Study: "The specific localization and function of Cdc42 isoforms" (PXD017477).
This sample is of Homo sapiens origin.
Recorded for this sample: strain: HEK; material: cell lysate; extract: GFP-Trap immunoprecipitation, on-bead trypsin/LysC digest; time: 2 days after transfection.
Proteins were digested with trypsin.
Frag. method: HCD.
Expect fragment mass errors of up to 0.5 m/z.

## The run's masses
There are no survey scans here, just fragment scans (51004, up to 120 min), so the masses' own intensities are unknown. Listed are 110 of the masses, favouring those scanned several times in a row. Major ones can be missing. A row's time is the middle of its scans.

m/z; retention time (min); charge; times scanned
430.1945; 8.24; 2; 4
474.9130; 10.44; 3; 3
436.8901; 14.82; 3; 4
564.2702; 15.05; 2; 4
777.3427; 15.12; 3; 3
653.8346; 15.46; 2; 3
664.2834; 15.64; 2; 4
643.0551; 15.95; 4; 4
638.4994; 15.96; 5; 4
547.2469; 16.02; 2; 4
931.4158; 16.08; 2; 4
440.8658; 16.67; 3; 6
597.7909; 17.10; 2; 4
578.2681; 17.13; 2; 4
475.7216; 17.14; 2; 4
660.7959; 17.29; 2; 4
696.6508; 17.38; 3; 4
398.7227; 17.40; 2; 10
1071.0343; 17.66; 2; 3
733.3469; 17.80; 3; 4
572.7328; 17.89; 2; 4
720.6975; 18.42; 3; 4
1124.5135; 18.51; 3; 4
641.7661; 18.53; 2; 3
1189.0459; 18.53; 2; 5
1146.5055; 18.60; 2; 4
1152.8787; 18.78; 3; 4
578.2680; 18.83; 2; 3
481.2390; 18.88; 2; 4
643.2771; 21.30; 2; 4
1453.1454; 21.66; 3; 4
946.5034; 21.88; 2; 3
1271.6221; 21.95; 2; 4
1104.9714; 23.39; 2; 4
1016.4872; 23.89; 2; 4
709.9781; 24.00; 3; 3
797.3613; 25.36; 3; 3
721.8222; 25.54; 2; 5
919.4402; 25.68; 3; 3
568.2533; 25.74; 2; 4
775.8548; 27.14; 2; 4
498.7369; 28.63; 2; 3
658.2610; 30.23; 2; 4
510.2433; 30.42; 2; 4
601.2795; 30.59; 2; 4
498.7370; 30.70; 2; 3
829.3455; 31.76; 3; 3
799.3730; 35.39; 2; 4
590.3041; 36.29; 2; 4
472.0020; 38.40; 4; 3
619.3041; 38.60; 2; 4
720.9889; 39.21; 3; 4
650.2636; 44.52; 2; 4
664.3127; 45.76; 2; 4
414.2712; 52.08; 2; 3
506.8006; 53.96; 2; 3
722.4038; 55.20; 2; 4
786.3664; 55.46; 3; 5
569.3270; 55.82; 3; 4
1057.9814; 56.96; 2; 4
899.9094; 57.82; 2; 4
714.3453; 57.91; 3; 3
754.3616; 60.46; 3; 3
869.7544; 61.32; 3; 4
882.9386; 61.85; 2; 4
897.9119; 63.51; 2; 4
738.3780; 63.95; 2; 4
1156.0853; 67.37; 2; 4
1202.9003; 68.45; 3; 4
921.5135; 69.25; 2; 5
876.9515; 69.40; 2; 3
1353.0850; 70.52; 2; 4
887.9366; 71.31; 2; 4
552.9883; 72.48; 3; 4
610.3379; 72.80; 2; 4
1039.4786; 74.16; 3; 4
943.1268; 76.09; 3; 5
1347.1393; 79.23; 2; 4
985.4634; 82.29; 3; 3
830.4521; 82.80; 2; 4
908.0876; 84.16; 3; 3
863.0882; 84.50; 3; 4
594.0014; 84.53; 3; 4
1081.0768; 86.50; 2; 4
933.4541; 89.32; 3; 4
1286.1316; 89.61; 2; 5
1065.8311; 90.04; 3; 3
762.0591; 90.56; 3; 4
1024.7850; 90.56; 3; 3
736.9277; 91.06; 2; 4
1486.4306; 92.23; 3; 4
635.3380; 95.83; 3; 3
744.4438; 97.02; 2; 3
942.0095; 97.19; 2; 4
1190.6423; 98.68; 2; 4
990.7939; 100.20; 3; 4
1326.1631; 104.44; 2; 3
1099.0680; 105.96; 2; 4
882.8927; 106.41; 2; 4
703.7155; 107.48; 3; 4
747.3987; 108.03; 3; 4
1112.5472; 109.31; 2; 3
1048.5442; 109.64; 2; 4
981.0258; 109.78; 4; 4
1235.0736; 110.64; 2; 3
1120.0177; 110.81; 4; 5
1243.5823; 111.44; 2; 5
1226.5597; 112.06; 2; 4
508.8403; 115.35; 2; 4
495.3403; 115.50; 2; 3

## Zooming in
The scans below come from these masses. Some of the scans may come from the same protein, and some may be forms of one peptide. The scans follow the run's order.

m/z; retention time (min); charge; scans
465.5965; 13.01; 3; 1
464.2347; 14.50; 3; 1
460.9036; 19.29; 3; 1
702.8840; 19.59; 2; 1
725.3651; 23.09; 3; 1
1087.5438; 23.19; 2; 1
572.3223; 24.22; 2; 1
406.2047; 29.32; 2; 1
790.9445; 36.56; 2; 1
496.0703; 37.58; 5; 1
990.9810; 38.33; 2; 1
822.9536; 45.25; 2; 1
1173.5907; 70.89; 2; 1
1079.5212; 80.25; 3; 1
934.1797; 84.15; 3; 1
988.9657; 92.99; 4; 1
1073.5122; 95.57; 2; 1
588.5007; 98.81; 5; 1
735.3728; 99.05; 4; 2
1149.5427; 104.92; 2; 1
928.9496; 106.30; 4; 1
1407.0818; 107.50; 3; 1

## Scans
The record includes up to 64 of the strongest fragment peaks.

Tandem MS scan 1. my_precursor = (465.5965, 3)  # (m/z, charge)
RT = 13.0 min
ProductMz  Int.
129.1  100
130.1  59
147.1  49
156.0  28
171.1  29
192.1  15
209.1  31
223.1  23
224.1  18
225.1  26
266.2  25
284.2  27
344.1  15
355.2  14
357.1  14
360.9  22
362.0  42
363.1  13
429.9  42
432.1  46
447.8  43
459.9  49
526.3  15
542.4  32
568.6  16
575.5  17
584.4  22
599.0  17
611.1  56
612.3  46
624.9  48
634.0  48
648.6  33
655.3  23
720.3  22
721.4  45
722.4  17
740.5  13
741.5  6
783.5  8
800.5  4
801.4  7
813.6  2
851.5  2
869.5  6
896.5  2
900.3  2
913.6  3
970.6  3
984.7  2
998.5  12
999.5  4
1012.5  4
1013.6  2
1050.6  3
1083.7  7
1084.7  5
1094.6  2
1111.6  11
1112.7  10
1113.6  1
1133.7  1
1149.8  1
Candidates, best first:
  VVRQEKEELHK [0.99]
Annotated peaks: 129.1 [y1-H2O]; 459.9 [prec-H2O³⁺]; 147.1 [y1]; 624.9 [b10²⁺]; 648.6 [y10²⁺]; 171.1 [a2]; 284.2 [y2]; 266.2 [y2-H2O]; 655.3 [y5]; 599.0 [y9²⁺]; 526.3 [y4]; 355.2 [b3]; 740.5 [b6]; 998.5 [b8]; 1111.6 [b9]; 783.5 [y6]; 869.5 [b7]; 741.5 [b6 isotope]; 999.5 [b8 isotope]; 851.5 [b7-H2O]

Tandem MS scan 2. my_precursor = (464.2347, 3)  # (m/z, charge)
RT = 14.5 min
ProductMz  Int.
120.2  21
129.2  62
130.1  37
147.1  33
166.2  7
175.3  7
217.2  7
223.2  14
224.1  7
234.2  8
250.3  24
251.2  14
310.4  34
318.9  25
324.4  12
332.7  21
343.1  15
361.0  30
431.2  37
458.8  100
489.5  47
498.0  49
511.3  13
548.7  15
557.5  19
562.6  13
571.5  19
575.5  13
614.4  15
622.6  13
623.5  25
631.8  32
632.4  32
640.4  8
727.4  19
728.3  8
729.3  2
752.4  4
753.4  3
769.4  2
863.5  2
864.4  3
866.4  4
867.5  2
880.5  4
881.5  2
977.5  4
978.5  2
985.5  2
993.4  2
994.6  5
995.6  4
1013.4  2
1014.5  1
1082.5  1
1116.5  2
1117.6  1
Candidates, best first:
  KLREHSENFCK [0.90]
Annotated peaks: 129.2 [y1-H2O]; 498.0 [b8²⁺]; 147.1 [y1]; 631.8 [y10²⁺]; 250.3 [y2]; 120.2 [imm. F]; 332.7 [b5²⁺]; 571.5 [b9²⁺]; 727.4 [y6]; 575.5 [y9²⁺]; 511.3 [y4]; 562.6 [b9-H2O²⁺]; 640.4 [y5]; 728.3 [y6 isotope]; 994.6 [b8]; 977.5 [b8-NH3]; 880.5 [b7]; 864.4 [y7]; 978.5 [b8-NH3 isotope]; 881.5 [b7 isotope]; 993.4 [y8]

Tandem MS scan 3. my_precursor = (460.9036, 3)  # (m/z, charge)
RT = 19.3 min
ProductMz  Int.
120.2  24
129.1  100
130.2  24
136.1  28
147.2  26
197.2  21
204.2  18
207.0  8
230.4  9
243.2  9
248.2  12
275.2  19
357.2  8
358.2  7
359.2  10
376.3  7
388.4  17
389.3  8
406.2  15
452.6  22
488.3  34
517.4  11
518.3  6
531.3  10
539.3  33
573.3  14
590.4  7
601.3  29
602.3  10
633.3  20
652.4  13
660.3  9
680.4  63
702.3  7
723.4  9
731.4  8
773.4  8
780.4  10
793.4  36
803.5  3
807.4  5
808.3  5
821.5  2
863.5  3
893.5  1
Candidates, best first:
  ERAMLFDENKK [0.98]
Annotated peaks: 129.1 [y1-H2O]; 488.3 [b4]; 539.3 [y9-H2O²⁺]; 601.3 [b5]; 147.2 [y1]; 120.2 [imm. F]; 633.3 [y5]; 275.2 [y2]; 780.4 [y6]; 602.3 [b5 isotope]; 731.4 [b6-NH3]; 357.2 [b3]; 863.5 [b7]; 893.5 [y7]

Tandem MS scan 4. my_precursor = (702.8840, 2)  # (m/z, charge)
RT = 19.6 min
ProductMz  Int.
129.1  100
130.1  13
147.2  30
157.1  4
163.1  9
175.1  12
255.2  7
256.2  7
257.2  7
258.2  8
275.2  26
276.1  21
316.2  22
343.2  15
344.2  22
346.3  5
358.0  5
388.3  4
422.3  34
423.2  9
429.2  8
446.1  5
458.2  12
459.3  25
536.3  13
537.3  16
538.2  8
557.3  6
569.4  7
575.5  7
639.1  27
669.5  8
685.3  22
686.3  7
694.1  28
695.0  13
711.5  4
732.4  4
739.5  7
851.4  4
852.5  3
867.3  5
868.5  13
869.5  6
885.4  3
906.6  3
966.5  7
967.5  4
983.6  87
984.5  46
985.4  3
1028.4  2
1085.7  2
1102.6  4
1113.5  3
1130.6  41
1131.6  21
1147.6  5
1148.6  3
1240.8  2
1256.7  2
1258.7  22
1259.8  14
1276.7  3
Candidates, best first:
  RLGQNGIEDFKK [0.99]
Annotated peaks: 129.1 [a1]; 983.6 [b9]; 984.5 [b9 isotope]; 1130.6 [b10]; 422.3 [y3]; 147.2 [y1]; 694.1 [prec-H2O²⁺]; 275.2 [y2]; 1258.7 [b11]; 1131.6 [b10 isotope]; 537.3 [y4]; 1259.8 [b11 isotope]; 868.5 [b8]; 423.2 [y3 isotope]; 258.2 [y2-NH3]; 966.5 [b9-NH3]; 739.5 [b7]; 569.4 [b5]; 869.5 [b8 isotope]; 1102.6 [a10]; 851.4 [b8-NH3]; 967.5 [b9-NH3 isotope]; 711.5 [a7]; 1113.5 [b10-NH3]; 1240.8 [b11-H2O]

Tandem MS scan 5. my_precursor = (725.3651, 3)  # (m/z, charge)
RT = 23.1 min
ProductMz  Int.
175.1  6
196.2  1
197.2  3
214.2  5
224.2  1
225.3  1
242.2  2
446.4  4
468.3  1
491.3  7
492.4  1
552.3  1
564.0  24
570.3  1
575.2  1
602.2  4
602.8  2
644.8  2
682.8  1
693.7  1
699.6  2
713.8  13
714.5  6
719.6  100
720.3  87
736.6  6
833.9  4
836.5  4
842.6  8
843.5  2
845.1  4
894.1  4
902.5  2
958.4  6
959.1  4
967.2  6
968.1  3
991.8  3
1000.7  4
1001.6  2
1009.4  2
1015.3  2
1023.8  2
Candidates, best first:
  QLEDTVALRQEREDSTQR [0.99]
Annotated peaks: 719.6 [prec-H2O³⁺]; 720.3 [b12²⁺]; 564.0 [y14³⁺]; 491.3 [y4]; 967.2 [y16²⁺]; 175.1 [y1]; 214.2 [a2]; 845.1 [y14²⁺]; 602.2 [y15³⁺]; 1000.7 [b17²⁺]; 446.4 [y7²⁺]; 902.5 [y15²⁺]; 492.4 [y4 isotope]

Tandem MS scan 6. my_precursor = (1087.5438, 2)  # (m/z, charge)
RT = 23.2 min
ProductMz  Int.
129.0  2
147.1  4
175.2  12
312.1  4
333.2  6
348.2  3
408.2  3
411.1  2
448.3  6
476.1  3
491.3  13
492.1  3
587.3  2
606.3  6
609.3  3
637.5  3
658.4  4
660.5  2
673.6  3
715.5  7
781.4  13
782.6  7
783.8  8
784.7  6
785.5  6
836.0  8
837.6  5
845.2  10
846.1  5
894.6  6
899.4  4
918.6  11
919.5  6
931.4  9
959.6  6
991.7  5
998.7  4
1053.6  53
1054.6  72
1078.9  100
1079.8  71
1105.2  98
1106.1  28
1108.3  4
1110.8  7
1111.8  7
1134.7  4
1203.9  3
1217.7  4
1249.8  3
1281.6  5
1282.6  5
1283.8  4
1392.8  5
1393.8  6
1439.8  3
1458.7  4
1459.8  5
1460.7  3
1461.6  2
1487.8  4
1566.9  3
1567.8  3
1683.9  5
Same neutral mass as scan 5, in a different charge state and at about the same time. Recurring here: scan 5's y1, y4 and y14²⁺.
Candidates, best first:
  QLEDTVALRQEREDSTQR [0.90]
Annotated peaks: 1078.9 [prec-H2O²⁺]; 491.3 [y4]; 175.2 [y1]; 845.2 [y14²⁺]; 606.3 [y5]; 1683.9 [b14]; 658.4 [a6]; 492.1 [y4 isotope]; 1439.8 [b12]; 587.3 [b5]

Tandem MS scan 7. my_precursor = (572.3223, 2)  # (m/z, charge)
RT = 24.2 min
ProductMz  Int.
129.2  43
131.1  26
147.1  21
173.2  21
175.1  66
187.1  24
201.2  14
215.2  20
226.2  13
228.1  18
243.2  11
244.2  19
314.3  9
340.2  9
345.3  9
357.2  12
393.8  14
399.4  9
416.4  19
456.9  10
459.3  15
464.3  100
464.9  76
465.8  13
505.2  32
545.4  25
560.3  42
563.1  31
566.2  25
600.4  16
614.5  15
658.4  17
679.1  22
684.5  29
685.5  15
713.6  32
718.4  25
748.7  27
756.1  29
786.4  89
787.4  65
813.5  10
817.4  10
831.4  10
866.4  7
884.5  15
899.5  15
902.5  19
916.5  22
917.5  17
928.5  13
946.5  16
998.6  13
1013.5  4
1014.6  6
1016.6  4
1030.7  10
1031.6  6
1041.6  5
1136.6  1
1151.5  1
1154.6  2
Candidates, best first:
  LNEEIERLK [0.99]
Annotated peaks: 129.2 [y1-H2O]; 563.1 [prec-H2O²⁺]; 545.4 [y4]; 916.5 [y7]; 147.1 [y1]; 416.4 [y3]; 228.1 [b2]; 658.4 [y5]; 884.5 [b7]; 899.5 [y7-NH3]; 357.2 [b3]; 243.2 [y2-NH3]; 1030.7 [y8]; 340.2 [b3-NH3]; 399.4 [y3-NH3]; 866.4 [b7-H2O]; 1031.6 [y8 isotope]; 1013.5 [y8-NH3]

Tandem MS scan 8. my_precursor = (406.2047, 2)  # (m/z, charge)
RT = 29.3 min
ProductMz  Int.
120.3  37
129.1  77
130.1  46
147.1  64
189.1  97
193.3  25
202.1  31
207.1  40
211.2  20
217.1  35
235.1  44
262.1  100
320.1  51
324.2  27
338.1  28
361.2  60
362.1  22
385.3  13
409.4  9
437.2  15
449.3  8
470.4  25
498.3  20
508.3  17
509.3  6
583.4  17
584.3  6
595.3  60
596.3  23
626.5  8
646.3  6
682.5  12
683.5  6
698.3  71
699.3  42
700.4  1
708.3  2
Candidates, best first:
  LCSFVDK [0.90]
Annotated peaks: 262.1 [y2]; 189.1 [a2]; 129.1 [y1-H2O]; 698.3 [y6]; 147.1 [y1]; 595.3 [y5]; 361.2 [y3]; 699.3 [y6 isotope]; 217.1 [b2]; 596.3 [y5 isotope]; 508.3 [y4]; 509.3 [y4 isotope]

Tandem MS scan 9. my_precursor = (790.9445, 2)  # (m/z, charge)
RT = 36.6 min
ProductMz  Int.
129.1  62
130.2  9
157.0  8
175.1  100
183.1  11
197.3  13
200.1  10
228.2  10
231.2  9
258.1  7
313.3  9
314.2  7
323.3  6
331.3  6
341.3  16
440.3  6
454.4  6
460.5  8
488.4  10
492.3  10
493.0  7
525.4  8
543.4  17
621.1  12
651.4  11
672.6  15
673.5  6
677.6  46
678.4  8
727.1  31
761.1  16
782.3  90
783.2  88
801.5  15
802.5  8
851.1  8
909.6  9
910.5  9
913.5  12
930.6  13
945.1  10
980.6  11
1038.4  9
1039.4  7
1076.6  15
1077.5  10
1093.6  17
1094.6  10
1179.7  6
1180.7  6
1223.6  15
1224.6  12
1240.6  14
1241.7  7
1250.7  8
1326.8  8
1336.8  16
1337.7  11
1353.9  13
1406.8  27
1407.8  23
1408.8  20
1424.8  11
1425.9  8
Candidates, best first:
  KVLFYEEELVRR [0.99]
Annotated peaks: 175.1 [y1]; 782.3 [prec-H2O²⁺]; 677.6 [y10²⁺]; 727.1 [y11²⁺]; 1406.8 [b11]; 1407.8 [b11 isotope]; 1093.6 [y8]; 543.4 [y4]; 1336.8 [y10-NH3]; 341.3 [b3]; 672.6 [y5]; 801.5 [y6]; 1076.6 [y8-NH3]; 1223.6 [y9-NH3]; 1240.6 [y9]; 930.6 [y7]; 1353.9 [y10]; 913.5 [y7-NH3]; 621.1 [y9²⁺]; 1224.6 [y9-NH3 isotope]; 651.4 [b5]; 1337.7 [y10-NH3 isotope]; 228.2 [b2]; 1077.5 [y8-NH3 isotope]; 200.1 [a2]; 488.4 [b4]; 1094.6 [y8 isotope]; 313.3 [a3]; 1038.4 [b8]; 909.6 [b7]; 460.5 [a4]; 802.5 [y6 isotope]; 525.4 [y4-H2O]; 1250.7 [b10]; 1241.7 [y9 isotope]; 1039.4 [b8 isotope]; 323.3 [b3-H2O]; 331.3 [y2]; 673.5 [y5 isotope]

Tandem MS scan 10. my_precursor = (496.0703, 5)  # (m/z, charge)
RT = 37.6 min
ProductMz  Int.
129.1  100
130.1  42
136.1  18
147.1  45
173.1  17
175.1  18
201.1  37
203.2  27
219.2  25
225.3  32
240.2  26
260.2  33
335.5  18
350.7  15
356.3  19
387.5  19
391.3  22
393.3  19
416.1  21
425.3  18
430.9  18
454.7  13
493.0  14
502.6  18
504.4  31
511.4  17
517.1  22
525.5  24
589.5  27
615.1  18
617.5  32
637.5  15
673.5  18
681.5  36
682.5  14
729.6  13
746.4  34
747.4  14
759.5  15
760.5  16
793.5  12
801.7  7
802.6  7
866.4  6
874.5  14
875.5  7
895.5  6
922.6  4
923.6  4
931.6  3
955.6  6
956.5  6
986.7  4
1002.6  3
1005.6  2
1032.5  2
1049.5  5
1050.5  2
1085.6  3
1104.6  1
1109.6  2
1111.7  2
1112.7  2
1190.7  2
Candidates, best first:
  KEVHDSESHQLALQKEILMLK [0.99]
Annotated peaks: 129.1 [y1-H2O]; 147.1 [y1]; 681.5 [b12²⁺]; 746.4 [y6]; 260.2 [y2]; 617.5 [y5]; 504.4 [y4]; 589.5 [b10²⁺]; 240.2 [b2-H2O]; 525.5 [b9²⁺]; 391.3 [y3]; 393.3 [b10³⁺]; 747.4 [y6 isotope]; 874.5 [y7]; 454.7 [b12³⁺]; 875.5 [y7 isotope]; 895.5 [b8-NH3]; 1049.5 [b9]; 1002.6 [y8]; 1050.5 [b9 isotope]

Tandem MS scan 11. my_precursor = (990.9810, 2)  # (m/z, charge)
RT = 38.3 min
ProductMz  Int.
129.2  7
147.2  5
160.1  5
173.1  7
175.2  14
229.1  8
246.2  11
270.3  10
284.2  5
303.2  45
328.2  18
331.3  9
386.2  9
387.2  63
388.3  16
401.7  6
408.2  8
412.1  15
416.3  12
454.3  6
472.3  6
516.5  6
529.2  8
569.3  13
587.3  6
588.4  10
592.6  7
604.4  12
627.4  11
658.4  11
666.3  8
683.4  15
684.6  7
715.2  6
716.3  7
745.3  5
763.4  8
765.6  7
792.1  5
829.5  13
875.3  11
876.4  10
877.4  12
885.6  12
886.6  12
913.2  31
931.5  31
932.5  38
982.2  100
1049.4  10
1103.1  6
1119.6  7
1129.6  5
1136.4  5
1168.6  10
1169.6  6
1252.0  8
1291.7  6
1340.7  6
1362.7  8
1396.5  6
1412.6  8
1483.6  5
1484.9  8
Candidates, best first:
  ALLRDYAEACRDASAEAR [0.90]
Annotated peaks: 982.2 [prec-H2O²⁺]; 932.5 [b8]; 175.2 [y1]; 569.3 [b5]; 604.4 [y6]; 875.3 [y8]; 246.2 [y2]; 1049.4 [y10]; 270.3 [a3]; 1412.6 [y13]; 229.1 [y2-NH3]; 715.2 [b6-NH3]; 587.3 [y6-NH3]; 454.3 [b4]

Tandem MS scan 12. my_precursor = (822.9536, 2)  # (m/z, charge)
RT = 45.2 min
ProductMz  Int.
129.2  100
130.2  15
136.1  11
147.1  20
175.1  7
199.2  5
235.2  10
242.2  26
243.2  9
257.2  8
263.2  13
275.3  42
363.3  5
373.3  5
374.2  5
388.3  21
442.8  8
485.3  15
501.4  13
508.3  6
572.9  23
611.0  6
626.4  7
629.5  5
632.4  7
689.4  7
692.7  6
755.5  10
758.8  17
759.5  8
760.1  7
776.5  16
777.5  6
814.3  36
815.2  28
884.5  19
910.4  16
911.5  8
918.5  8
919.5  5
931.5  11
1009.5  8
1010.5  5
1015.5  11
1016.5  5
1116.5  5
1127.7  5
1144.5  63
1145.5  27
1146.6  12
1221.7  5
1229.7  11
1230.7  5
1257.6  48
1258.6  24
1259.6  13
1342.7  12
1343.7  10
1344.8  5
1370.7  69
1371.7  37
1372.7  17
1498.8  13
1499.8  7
Candidates, best first:
  NRELLEEMEILKK [0.99]
Annotated peaks: 129.2 [y1-H2O]; 1370.7 [b11]; 1144.5 [b9]; 1257.6 [b10]; 275.3 [y2]; 1371.7 [b11 isotope]; 814.3 [prec-H2O²⁺]; 1145.5 [b9 isotope]; 1258.6 [b10 isotope]; 572.9 [b9²⁺]; 388.3 [y3]; 147.1 [y1]; 884.5 [b7]; 485.3 [a4]; 501.4 [y4]; 1498.8 [b12]; 1342.7 [a11]; 1229.7 [a10]; 1015.5 [b8]; 755.5 [b6]; 257.2 [y2-H2O]; 442.8 [b7²⁺]; 1499.8 [b12 isotope]; 626.4 [b5]; 508.3 [b8²⁺]; 1116.5 [a9]; 629.5 [b10²⁺]; 1016.5 [b8 isotope]

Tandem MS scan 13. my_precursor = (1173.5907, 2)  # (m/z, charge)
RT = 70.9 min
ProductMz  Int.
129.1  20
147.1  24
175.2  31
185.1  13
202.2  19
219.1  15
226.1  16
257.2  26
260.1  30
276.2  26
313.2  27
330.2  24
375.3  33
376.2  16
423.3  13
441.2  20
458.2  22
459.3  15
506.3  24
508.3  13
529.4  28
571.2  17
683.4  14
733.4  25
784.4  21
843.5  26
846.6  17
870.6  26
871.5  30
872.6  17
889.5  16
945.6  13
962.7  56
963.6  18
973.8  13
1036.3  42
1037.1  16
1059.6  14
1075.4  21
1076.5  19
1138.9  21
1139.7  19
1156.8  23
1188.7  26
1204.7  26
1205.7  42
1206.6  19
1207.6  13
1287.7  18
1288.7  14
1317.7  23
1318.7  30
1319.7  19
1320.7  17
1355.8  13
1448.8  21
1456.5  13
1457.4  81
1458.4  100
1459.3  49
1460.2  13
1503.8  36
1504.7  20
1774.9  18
Candidates, best first:
  FQFPSHVTDVSEEAKDLIQR [0.90]
Annotated peaks: 962.7 [y17²⁺]; 1036.3 [y18²⁺]; 1503.8 [y13]; 175.2 [y1]; 529.4 [y4]; 870.6 [y15²⁺]; 1188.7 [y10]; 276.2 [b2]; 843.5 [y7 or b7]; 1504.7 [y13 isotope]; 1287.7 [y11]; 1288.7 [y11 isotope]; 1059.6 [b9]; 423.3 [b3]

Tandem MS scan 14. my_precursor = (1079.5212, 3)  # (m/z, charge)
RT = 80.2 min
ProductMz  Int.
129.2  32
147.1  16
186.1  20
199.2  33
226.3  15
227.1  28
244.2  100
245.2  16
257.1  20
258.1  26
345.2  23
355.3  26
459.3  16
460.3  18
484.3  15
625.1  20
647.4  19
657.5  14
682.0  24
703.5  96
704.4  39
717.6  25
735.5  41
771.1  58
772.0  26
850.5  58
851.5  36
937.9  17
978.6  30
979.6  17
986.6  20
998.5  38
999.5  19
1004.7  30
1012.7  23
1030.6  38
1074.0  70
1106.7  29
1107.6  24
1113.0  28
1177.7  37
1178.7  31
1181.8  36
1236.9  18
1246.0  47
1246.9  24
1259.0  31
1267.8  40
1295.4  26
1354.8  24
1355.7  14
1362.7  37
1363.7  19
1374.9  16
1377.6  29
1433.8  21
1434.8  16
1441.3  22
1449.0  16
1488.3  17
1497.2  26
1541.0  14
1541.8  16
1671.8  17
Candidates, best first:
  ILQEYVEHQ[Deamidated]VDDAMMANAAQKFPFNTPK [0.45]
  ILQEYVEHQVDDAMMAN[Deamidated]AAQKFPFNTPK [0.20]
  ILQEYVEHQVDDAMMANAAQ[Deamidated]KFPFNTPK [0.05]
  another sequence or form [0.30]
Annotated peaks for the leading candidate: 244.2 [y2]; 703.5 [y6]; 850.5 [y7]; 1246.0 [y22²⁺]; 1267.8 [b22²⁺]; 704.4 [y6 isotope]; 1030.6 [b18²⁺]; 1177.7 [y10]; 1362.7 [y12]; 1181.8 [y21²⁺]; 851.5 [y7 isotope]; 199.2 [a2]; 129.2 [y1-H2O]; 1178.7 [y10 isotope]; 978.6 [y8]; 1106.7 [y9]; 1377.6 [y24²⁺]; 227.1 [b2 or y2-NH3]; 1113.0 [y20²⁺]; 355.3 [b3]; 717.6 [y13²⁺]; 682.0 [y12²⁺]; 1107.6 [y9 isotope]; 345.2 [y3]; 1433.8 [y13]; 625.1 [y11²⁺]; 1363.7 [y12 isotope]; 647.4 [b5]; 1488.3 [b26-H2O²⁺]; 979.6 [y8 isotope]; 937.9 [b16²⁺]; 1541.8 [b13]; 147.1 [y1]; 459.3 [y4]; 1434.8 [y13 isotope]; 226.3 [y2-H2O]; 484.3 [b4]

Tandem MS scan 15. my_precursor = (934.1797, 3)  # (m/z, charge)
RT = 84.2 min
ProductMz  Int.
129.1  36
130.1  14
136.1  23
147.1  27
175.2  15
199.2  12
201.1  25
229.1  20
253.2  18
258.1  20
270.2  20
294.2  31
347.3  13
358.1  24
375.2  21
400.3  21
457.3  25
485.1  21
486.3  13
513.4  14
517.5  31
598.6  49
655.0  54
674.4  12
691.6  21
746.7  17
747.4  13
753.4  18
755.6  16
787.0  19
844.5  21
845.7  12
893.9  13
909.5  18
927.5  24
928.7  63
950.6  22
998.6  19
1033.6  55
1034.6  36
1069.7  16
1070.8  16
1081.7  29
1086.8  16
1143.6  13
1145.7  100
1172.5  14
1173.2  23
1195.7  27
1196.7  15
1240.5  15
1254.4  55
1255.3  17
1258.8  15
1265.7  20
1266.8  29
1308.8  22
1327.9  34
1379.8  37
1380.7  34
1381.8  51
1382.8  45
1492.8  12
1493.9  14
Candidates, best first:
  IRPLNSEGTLNLLNCEPPRLIYFK [0.90]
Annotated peaks: 1145.7 [y9-NH3]; 1254.4 [b22²⁺]; 1033.6 [y8]; 655.0 [b12²⁺]; 598.6 [b11²⁺]; 1379.8 [y11]; 129.1 [y1-H2O]; 1034.6 [y8 isotope]; 1327.9 [b23²⁺]; 1380.7 [y11 isotope]; 517.5 [y8²⁺]; 294.2 [y2]; 1081.7 [b10]; 1195.7 [b11]; 147.1 [y1]; 457.3 [y3]; 136.1 [imm. Y]; 1308.8 [b12]; 950.6 [b9-H2O]; 844.5 [y22³⁺]; 485.1 [b9²⁺]; 270.2 [b2]; 229.1 [y3²⁺]; 1265.7 [y10]; 253.2 [b2-NH3]; 1196.7 [b11 isotope]; 1492.8 [y12]

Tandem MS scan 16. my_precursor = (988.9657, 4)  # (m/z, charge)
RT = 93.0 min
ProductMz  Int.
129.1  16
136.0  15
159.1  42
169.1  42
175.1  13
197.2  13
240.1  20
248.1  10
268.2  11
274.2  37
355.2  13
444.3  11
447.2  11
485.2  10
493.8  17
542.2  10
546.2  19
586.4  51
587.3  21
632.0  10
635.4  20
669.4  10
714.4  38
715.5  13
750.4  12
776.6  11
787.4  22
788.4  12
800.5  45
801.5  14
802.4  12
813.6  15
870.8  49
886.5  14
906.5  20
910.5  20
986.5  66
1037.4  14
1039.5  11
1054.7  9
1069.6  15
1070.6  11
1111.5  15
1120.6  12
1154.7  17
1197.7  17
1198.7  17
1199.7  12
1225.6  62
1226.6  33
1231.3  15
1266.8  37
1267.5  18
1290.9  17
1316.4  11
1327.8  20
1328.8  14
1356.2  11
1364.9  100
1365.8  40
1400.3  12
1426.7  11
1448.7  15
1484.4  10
Candidates, best first: not identified

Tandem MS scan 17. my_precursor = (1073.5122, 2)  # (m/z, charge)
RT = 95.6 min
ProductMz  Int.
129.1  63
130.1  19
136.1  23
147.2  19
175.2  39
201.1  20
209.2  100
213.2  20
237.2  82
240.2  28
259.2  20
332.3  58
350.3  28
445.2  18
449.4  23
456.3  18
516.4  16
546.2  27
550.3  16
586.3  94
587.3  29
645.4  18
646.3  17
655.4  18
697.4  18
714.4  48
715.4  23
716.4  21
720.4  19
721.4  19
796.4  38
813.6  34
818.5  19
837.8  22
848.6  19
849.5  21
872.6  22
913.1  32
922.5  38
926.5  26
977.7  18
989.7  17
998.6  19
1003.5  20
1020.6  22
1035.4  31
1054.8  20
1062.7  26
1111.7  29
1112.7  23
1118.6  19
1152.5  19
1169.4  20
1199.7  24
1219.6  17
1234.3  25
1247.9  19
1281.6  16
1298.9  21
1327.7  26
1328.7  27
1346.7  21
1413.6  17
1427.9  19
Candidates, best first: no peptide assigned

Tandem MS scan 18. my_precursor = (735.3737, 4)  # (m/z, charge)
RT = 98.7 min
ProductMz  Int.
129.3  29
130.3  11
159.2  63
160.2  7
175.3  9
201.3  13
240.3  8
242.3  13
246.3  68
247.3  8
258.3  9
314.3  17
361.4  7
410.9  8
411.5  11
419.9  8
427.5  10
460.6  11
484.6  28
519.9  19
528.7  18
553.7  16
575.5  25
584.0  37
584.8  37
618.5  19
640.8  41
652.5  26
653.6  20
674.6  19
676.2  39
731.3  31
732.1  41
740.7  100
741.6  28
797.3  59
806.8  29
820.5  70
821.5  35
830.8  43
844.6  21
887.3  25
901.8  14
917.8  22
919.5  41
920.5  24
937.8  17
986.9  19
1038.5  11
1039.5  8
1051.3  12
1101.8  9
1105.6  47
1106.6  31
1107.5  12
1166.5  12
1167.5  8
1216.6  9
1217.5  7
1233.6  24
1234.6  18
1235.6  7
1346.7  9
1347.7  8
Candidates, best first:
  KESVAHWEAQIAEIIQWVSDEKDAR [0.99]
Annotated peaks: 740.7 [b13²⁺]; 820.5 [y7]; 246.3 [y2]; 159.2 [imm. W]; 797.3 [b14²⁺]; 1105.6 [y9]; 830.8 [y14²⁺]; 640.8 [b11²⁺]; 919.5 [y8]; 676.2 [b12²⁺]; 584.0 [b10²⁺]; 821.5 [y7 isotope]; 1106.6 [y9 isotope]; 731.3 [prec-H2O⁴⁺]; 484.6 [b8²⁺]; 652.5 [b6]; 887.3 [y15²⁺]; 1233.6 [y10]; 920.5 [y8 isotope]; 917.8 [b16²⁺]; 844.6 [b15-H2O²⁺]; 519.9 [b9²⁺]; 618.5 [y5]; 986.9 [y17²⁺]; 1234.6 [y10 isotope]; 937.8 [y24³⁺]; 1051.3 [y18²⁺ or b18-H2O²⁺]; 1166.5 [b10]; 1038.5 [b9]; 460.6 [y8²⁺]; 258.3 [b2 or b5²⁺]; 1346.7 [y11]; 175.3 [y1]; 1216.6 [y10-NH3 or b21-H2O²⁺]; 410.9 [y7²⁺ or b7-H2O²⁺]; 1167.5 [b10 isotope]; 1347.7 [y11 isotope]; 240.3 [b2-H2O]; 1039.5 [b9 isotope]; 419.9 [b7²⁺]; 361.4 [y3]

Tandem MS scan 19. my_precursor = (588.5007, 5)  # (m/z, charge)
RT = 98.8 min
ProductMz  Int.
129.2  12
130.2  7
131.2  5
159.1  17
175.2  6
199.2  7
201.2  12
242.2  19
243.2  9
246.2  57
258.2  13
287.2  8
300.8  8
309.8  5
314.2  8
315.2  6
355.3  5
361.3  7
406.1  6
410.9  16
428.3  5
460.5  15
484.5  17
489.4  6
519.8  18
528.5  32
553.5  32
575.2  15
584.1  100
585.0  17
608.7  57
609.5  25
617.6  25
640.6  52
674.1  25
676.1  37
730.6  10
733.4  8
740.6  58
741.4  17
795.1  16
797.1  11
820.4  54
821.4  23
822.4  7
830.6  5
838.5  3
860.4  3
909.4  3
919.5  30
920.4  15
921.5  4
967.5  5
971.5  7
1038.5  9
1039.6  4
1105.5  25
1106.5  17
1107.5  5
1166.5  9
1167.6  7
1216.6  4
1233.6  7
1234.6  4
Same neutral mass as scan 18, in a different charge state and at about the same time. Shared peaks include scan 18's y2, y3, y7, y8, y8²⁺, y9, y10 and y14²⁺.
Candidates, best first:
  KESVAHWEAQIAEIIQWVSDEKDAR [0.99]
Annotated peaks: 584.1 [b10²⁺]; 740.6 [b13²⁺]; 246.2 [y2]; 820.4 [y7]; 640.6 [b11²⁺]; 676.1 [b12²⁺]; 553.5 [y9²⁺]; 919.5 [y8]; 674.1 [y11²⁺ or b17³⁺]; 617.6 [y10²⁺]; 1105.5 [y9]; 821.4 [y7 isotope]; 519.8 [b9²⁺]; 484.5 [b8²⁺]; 1106.5 [y9 isotope]; 159.1 [imm. W]; 410.9 [y7²⁺ or b7-H2O²⁺]; 795.1 [y13²⁺]; 920.4 [y8 isotope]; 460.5 [y8²⁺]; 258.2 [b2]; 797.1 [b14²⁺]; 730.6 [y12²⁺]; 1166.5 [b10]; 1038.5 [b9]; 733.4 [y6]; 1233.6 [y10]; 1167.6 [b10 isotope]; 361.3 [y3]; 489.4 [y4]; 175.2 [y1]; 830.6 [y14²⁺]; 309.8 [y5²⁺]; 967.5 [b8]; 1234.6 [y10 isotope]; 1039.6 [b9 isotope]; 838.5 [b7]

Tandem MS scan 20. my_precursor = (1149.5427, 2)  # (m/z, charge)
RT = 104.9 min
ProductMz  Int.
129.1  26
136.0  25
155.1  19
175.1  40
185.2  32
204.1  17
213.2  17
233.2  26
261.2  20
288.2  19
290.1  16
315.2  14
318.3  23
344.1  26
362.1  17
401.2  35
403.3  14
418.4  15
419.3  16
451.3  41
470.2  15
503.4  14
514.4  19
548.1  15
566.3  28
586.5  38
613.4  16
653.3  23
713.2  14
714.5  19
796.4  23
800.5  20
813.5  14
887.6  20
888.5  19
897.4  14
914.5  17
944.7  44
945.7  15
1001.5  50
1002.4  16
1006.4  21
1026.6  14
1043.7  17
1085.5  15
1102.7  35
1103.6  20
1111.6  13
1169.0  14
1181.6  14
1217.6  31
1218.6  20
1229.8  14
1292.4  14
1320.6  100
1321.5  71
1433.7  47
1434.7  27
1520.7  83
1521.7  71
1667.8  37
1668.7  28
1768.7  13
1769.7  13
Candidates, best first:
  VLGPYTFSICDTSNFSDYIR [0.90]
Annotated peaks: 1320.6 [y11]; 1520.7 [y13]; 1321.5 [y11 isotope]; 1521.7 [y13 isotope]; 1001.5 [y8]; 1433.7 [y12]; 451.3 [y3]; 175.1 [y1]; 1667.8 [y14]; 1102.7 [y9]; 185.2 [a2]; 1217.6 [y10]; 566.3 [y4]; 1668.7 [y14 isotope]; 1434.7 [y12 isotope]; 136.0 [imm. Y]; 653.3 [y5]; 1103.6 [y9 isotope]; 1218.6 [y10 isotope]; 800.5 [y6]; 288.2 [y2]; 1043.7 [y18²⁺]; 213.2 [b2]; 914.5 [y7]; 1002.4 [y8 isotope]; 613.4 [b6-H2O]; 1085.5 [y9-NH3]; 897.4 [y7-NH3]; 1768.7 [y15]; 1769.7 [y15 isotope]

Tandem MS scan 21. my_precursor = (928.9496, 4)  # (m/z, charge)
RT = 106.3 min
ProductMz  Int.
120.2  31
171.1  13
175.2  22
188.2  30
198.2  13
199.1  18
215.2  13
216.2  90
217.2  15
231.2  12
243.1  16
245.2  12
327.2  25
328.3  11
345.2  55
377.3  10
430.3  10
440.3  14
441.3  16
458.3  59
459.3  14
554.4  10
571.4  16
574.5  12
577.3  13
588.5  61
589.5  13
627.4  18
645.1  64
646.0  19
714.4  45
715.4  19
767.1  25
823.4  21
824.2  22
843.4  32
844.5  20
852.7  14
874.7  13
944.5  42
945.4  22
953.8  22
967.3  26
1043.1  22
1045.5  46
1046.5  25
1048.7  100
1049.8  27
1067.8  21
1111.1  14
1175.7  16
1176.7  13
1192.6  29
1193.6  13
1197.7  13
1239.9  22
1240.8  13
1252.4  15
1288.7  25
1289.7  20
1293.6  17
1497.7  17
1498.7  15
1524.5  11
Candidates, best first:
  NTEILPPGSHTGFSGLHLPFIGFTFTTESCFSDR [0.90]
Annotated peaks: 216.2 [b2]; 458.3 [b4]; 345.2 [b3]; 1045.5 [y9]; 714.4 [y6]; 944.5 [y8]; 843.4 [y7]; 120.2 [imm. F]; 188.2 [a2]; 1192.6 [y10]; 327.2 [b3-H2O]; 1046.5 [y9 isotope]; 945.4 [y8 isotope]; 1043.1 [b20-H2O²⁺]; 175.2 [y1]; 844.5 [y7 isotope]; 715.4 [y6 isotope]; 627.4 [y5]; 199.1 [b2-NH3]; 1497.7 [y13]; 1293.6 [y11]; 571.4 [b5]; 441.3 [b4-NH3]; 1252.4 [b24-H2O²⁺]; 1498.7 [y13 isotope]; 459.3 [b4 isotope]; 440.3 [b4-H2O]; 1193.6 [y10 isotope]; 198.2 [b2-H2O]; 574.5 [b11²⁺]; 554.4 [b5-NH3]; 430.3 [a4]; 377.3 [y3]

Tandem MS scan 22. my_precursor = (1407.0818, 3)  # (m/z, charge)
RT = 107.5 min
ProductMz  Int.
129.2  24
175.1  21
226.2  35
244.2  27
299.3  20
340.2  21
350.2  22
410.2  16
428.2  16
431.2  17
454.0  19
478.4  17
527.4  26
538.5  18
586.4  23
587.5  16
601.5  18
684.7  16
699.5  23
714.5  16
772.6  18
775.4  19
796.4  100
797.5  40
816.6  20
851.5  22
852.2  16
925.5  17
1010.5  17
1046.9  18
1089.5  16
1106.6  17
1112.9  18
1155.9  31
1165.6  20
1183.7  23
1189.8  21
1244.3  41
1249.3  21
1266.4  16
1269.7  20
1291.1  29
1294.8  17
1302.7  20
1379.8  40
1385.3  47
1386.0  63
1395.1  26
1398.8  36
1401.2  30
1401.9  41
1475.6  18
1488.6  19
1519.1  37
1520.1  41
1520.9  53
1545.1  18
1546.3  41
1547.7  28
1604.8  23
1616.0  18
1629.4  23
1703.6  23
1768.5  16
Candidates, best first: no confident match

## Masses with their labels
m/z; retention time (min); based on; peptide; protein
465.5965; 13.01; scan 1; VVRQEKEELHK; CDC42BPB
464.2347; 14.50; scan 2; KLREHSENFCK; CDC42BPB
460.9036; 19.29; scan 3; ERAMLFDENKK; CDC42BPB
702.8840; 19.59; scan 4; RLGQNGIEDFKK; CDC42BPB (or a close relative)
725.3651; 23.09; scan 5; QLEDTVALRQEREDSTQR; CDC42BPB
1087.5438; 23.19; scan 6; QLEDTVALRQEREDSTQR; CDC42BPB
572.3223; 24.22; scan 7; LNEEIERLK; CDC42BPB
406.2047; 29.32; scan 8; LCSFVDK; CDC42BPB
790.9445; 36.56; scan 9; KVLFYEEELVRR; CDC42BPB
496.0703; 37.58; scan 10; KEVHDSESHQLALQKEILMLK; CDC42BPB
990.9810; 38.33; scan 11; ALLRDYAEACRDASAEAR; TIMM29
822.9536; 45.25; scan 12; NRELLEEMEILKK; CDC42BPB
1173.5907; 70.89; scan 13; FQFPSHVTDVSEEAKDLIQR; CDC42BPB
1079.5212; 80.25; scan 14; ILQEYVEHQ[Deamidated]VDDAMMANAAQKFPFNTPK (only a guess); ASNS, if the peptide is right
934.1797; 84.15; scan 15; IRPLNSEGTLNLLNCEPPRLIYFK; CDC42BPB
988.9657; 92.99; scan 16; unlabelled; -
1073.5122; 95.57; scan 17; unlabelled; -
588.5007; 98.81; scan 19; KESVAHWEAQIAEIIQWVSDEKDAR; CDC42BPB
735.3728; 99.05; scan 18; KESVAHWEAQIAEIIQWVSDEKDAR; CDC42BPB
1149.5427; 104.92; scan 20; VLGPYTFSICDTSNFSDYIR; UBA1
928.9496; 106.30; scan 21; NTEILPPGSHTGFSGLHLPFIGFTFTTESCFSDR; CDC42BPB
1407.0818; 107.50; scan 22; unlabelled; -

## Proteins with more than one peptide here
- Scans 1, 2, 3, 4, 5, 6, 7, 8, 9, 10, 12, 13, 15, 18, 19 and 21: 14 peptides of Serine/threonine-protein kinase MRCK beta (CDC42BPB, Q9Y5S2). These scans cover residues 300-319, 327-338, 379-412, 490-498, 510-527, 537-547, 645-655, 693-704, 717-737, 765-775, 783-789, 808-832, 918-930 and 1503-1526 of its 1711 residues. 1 of the peptides could also come from a close relative.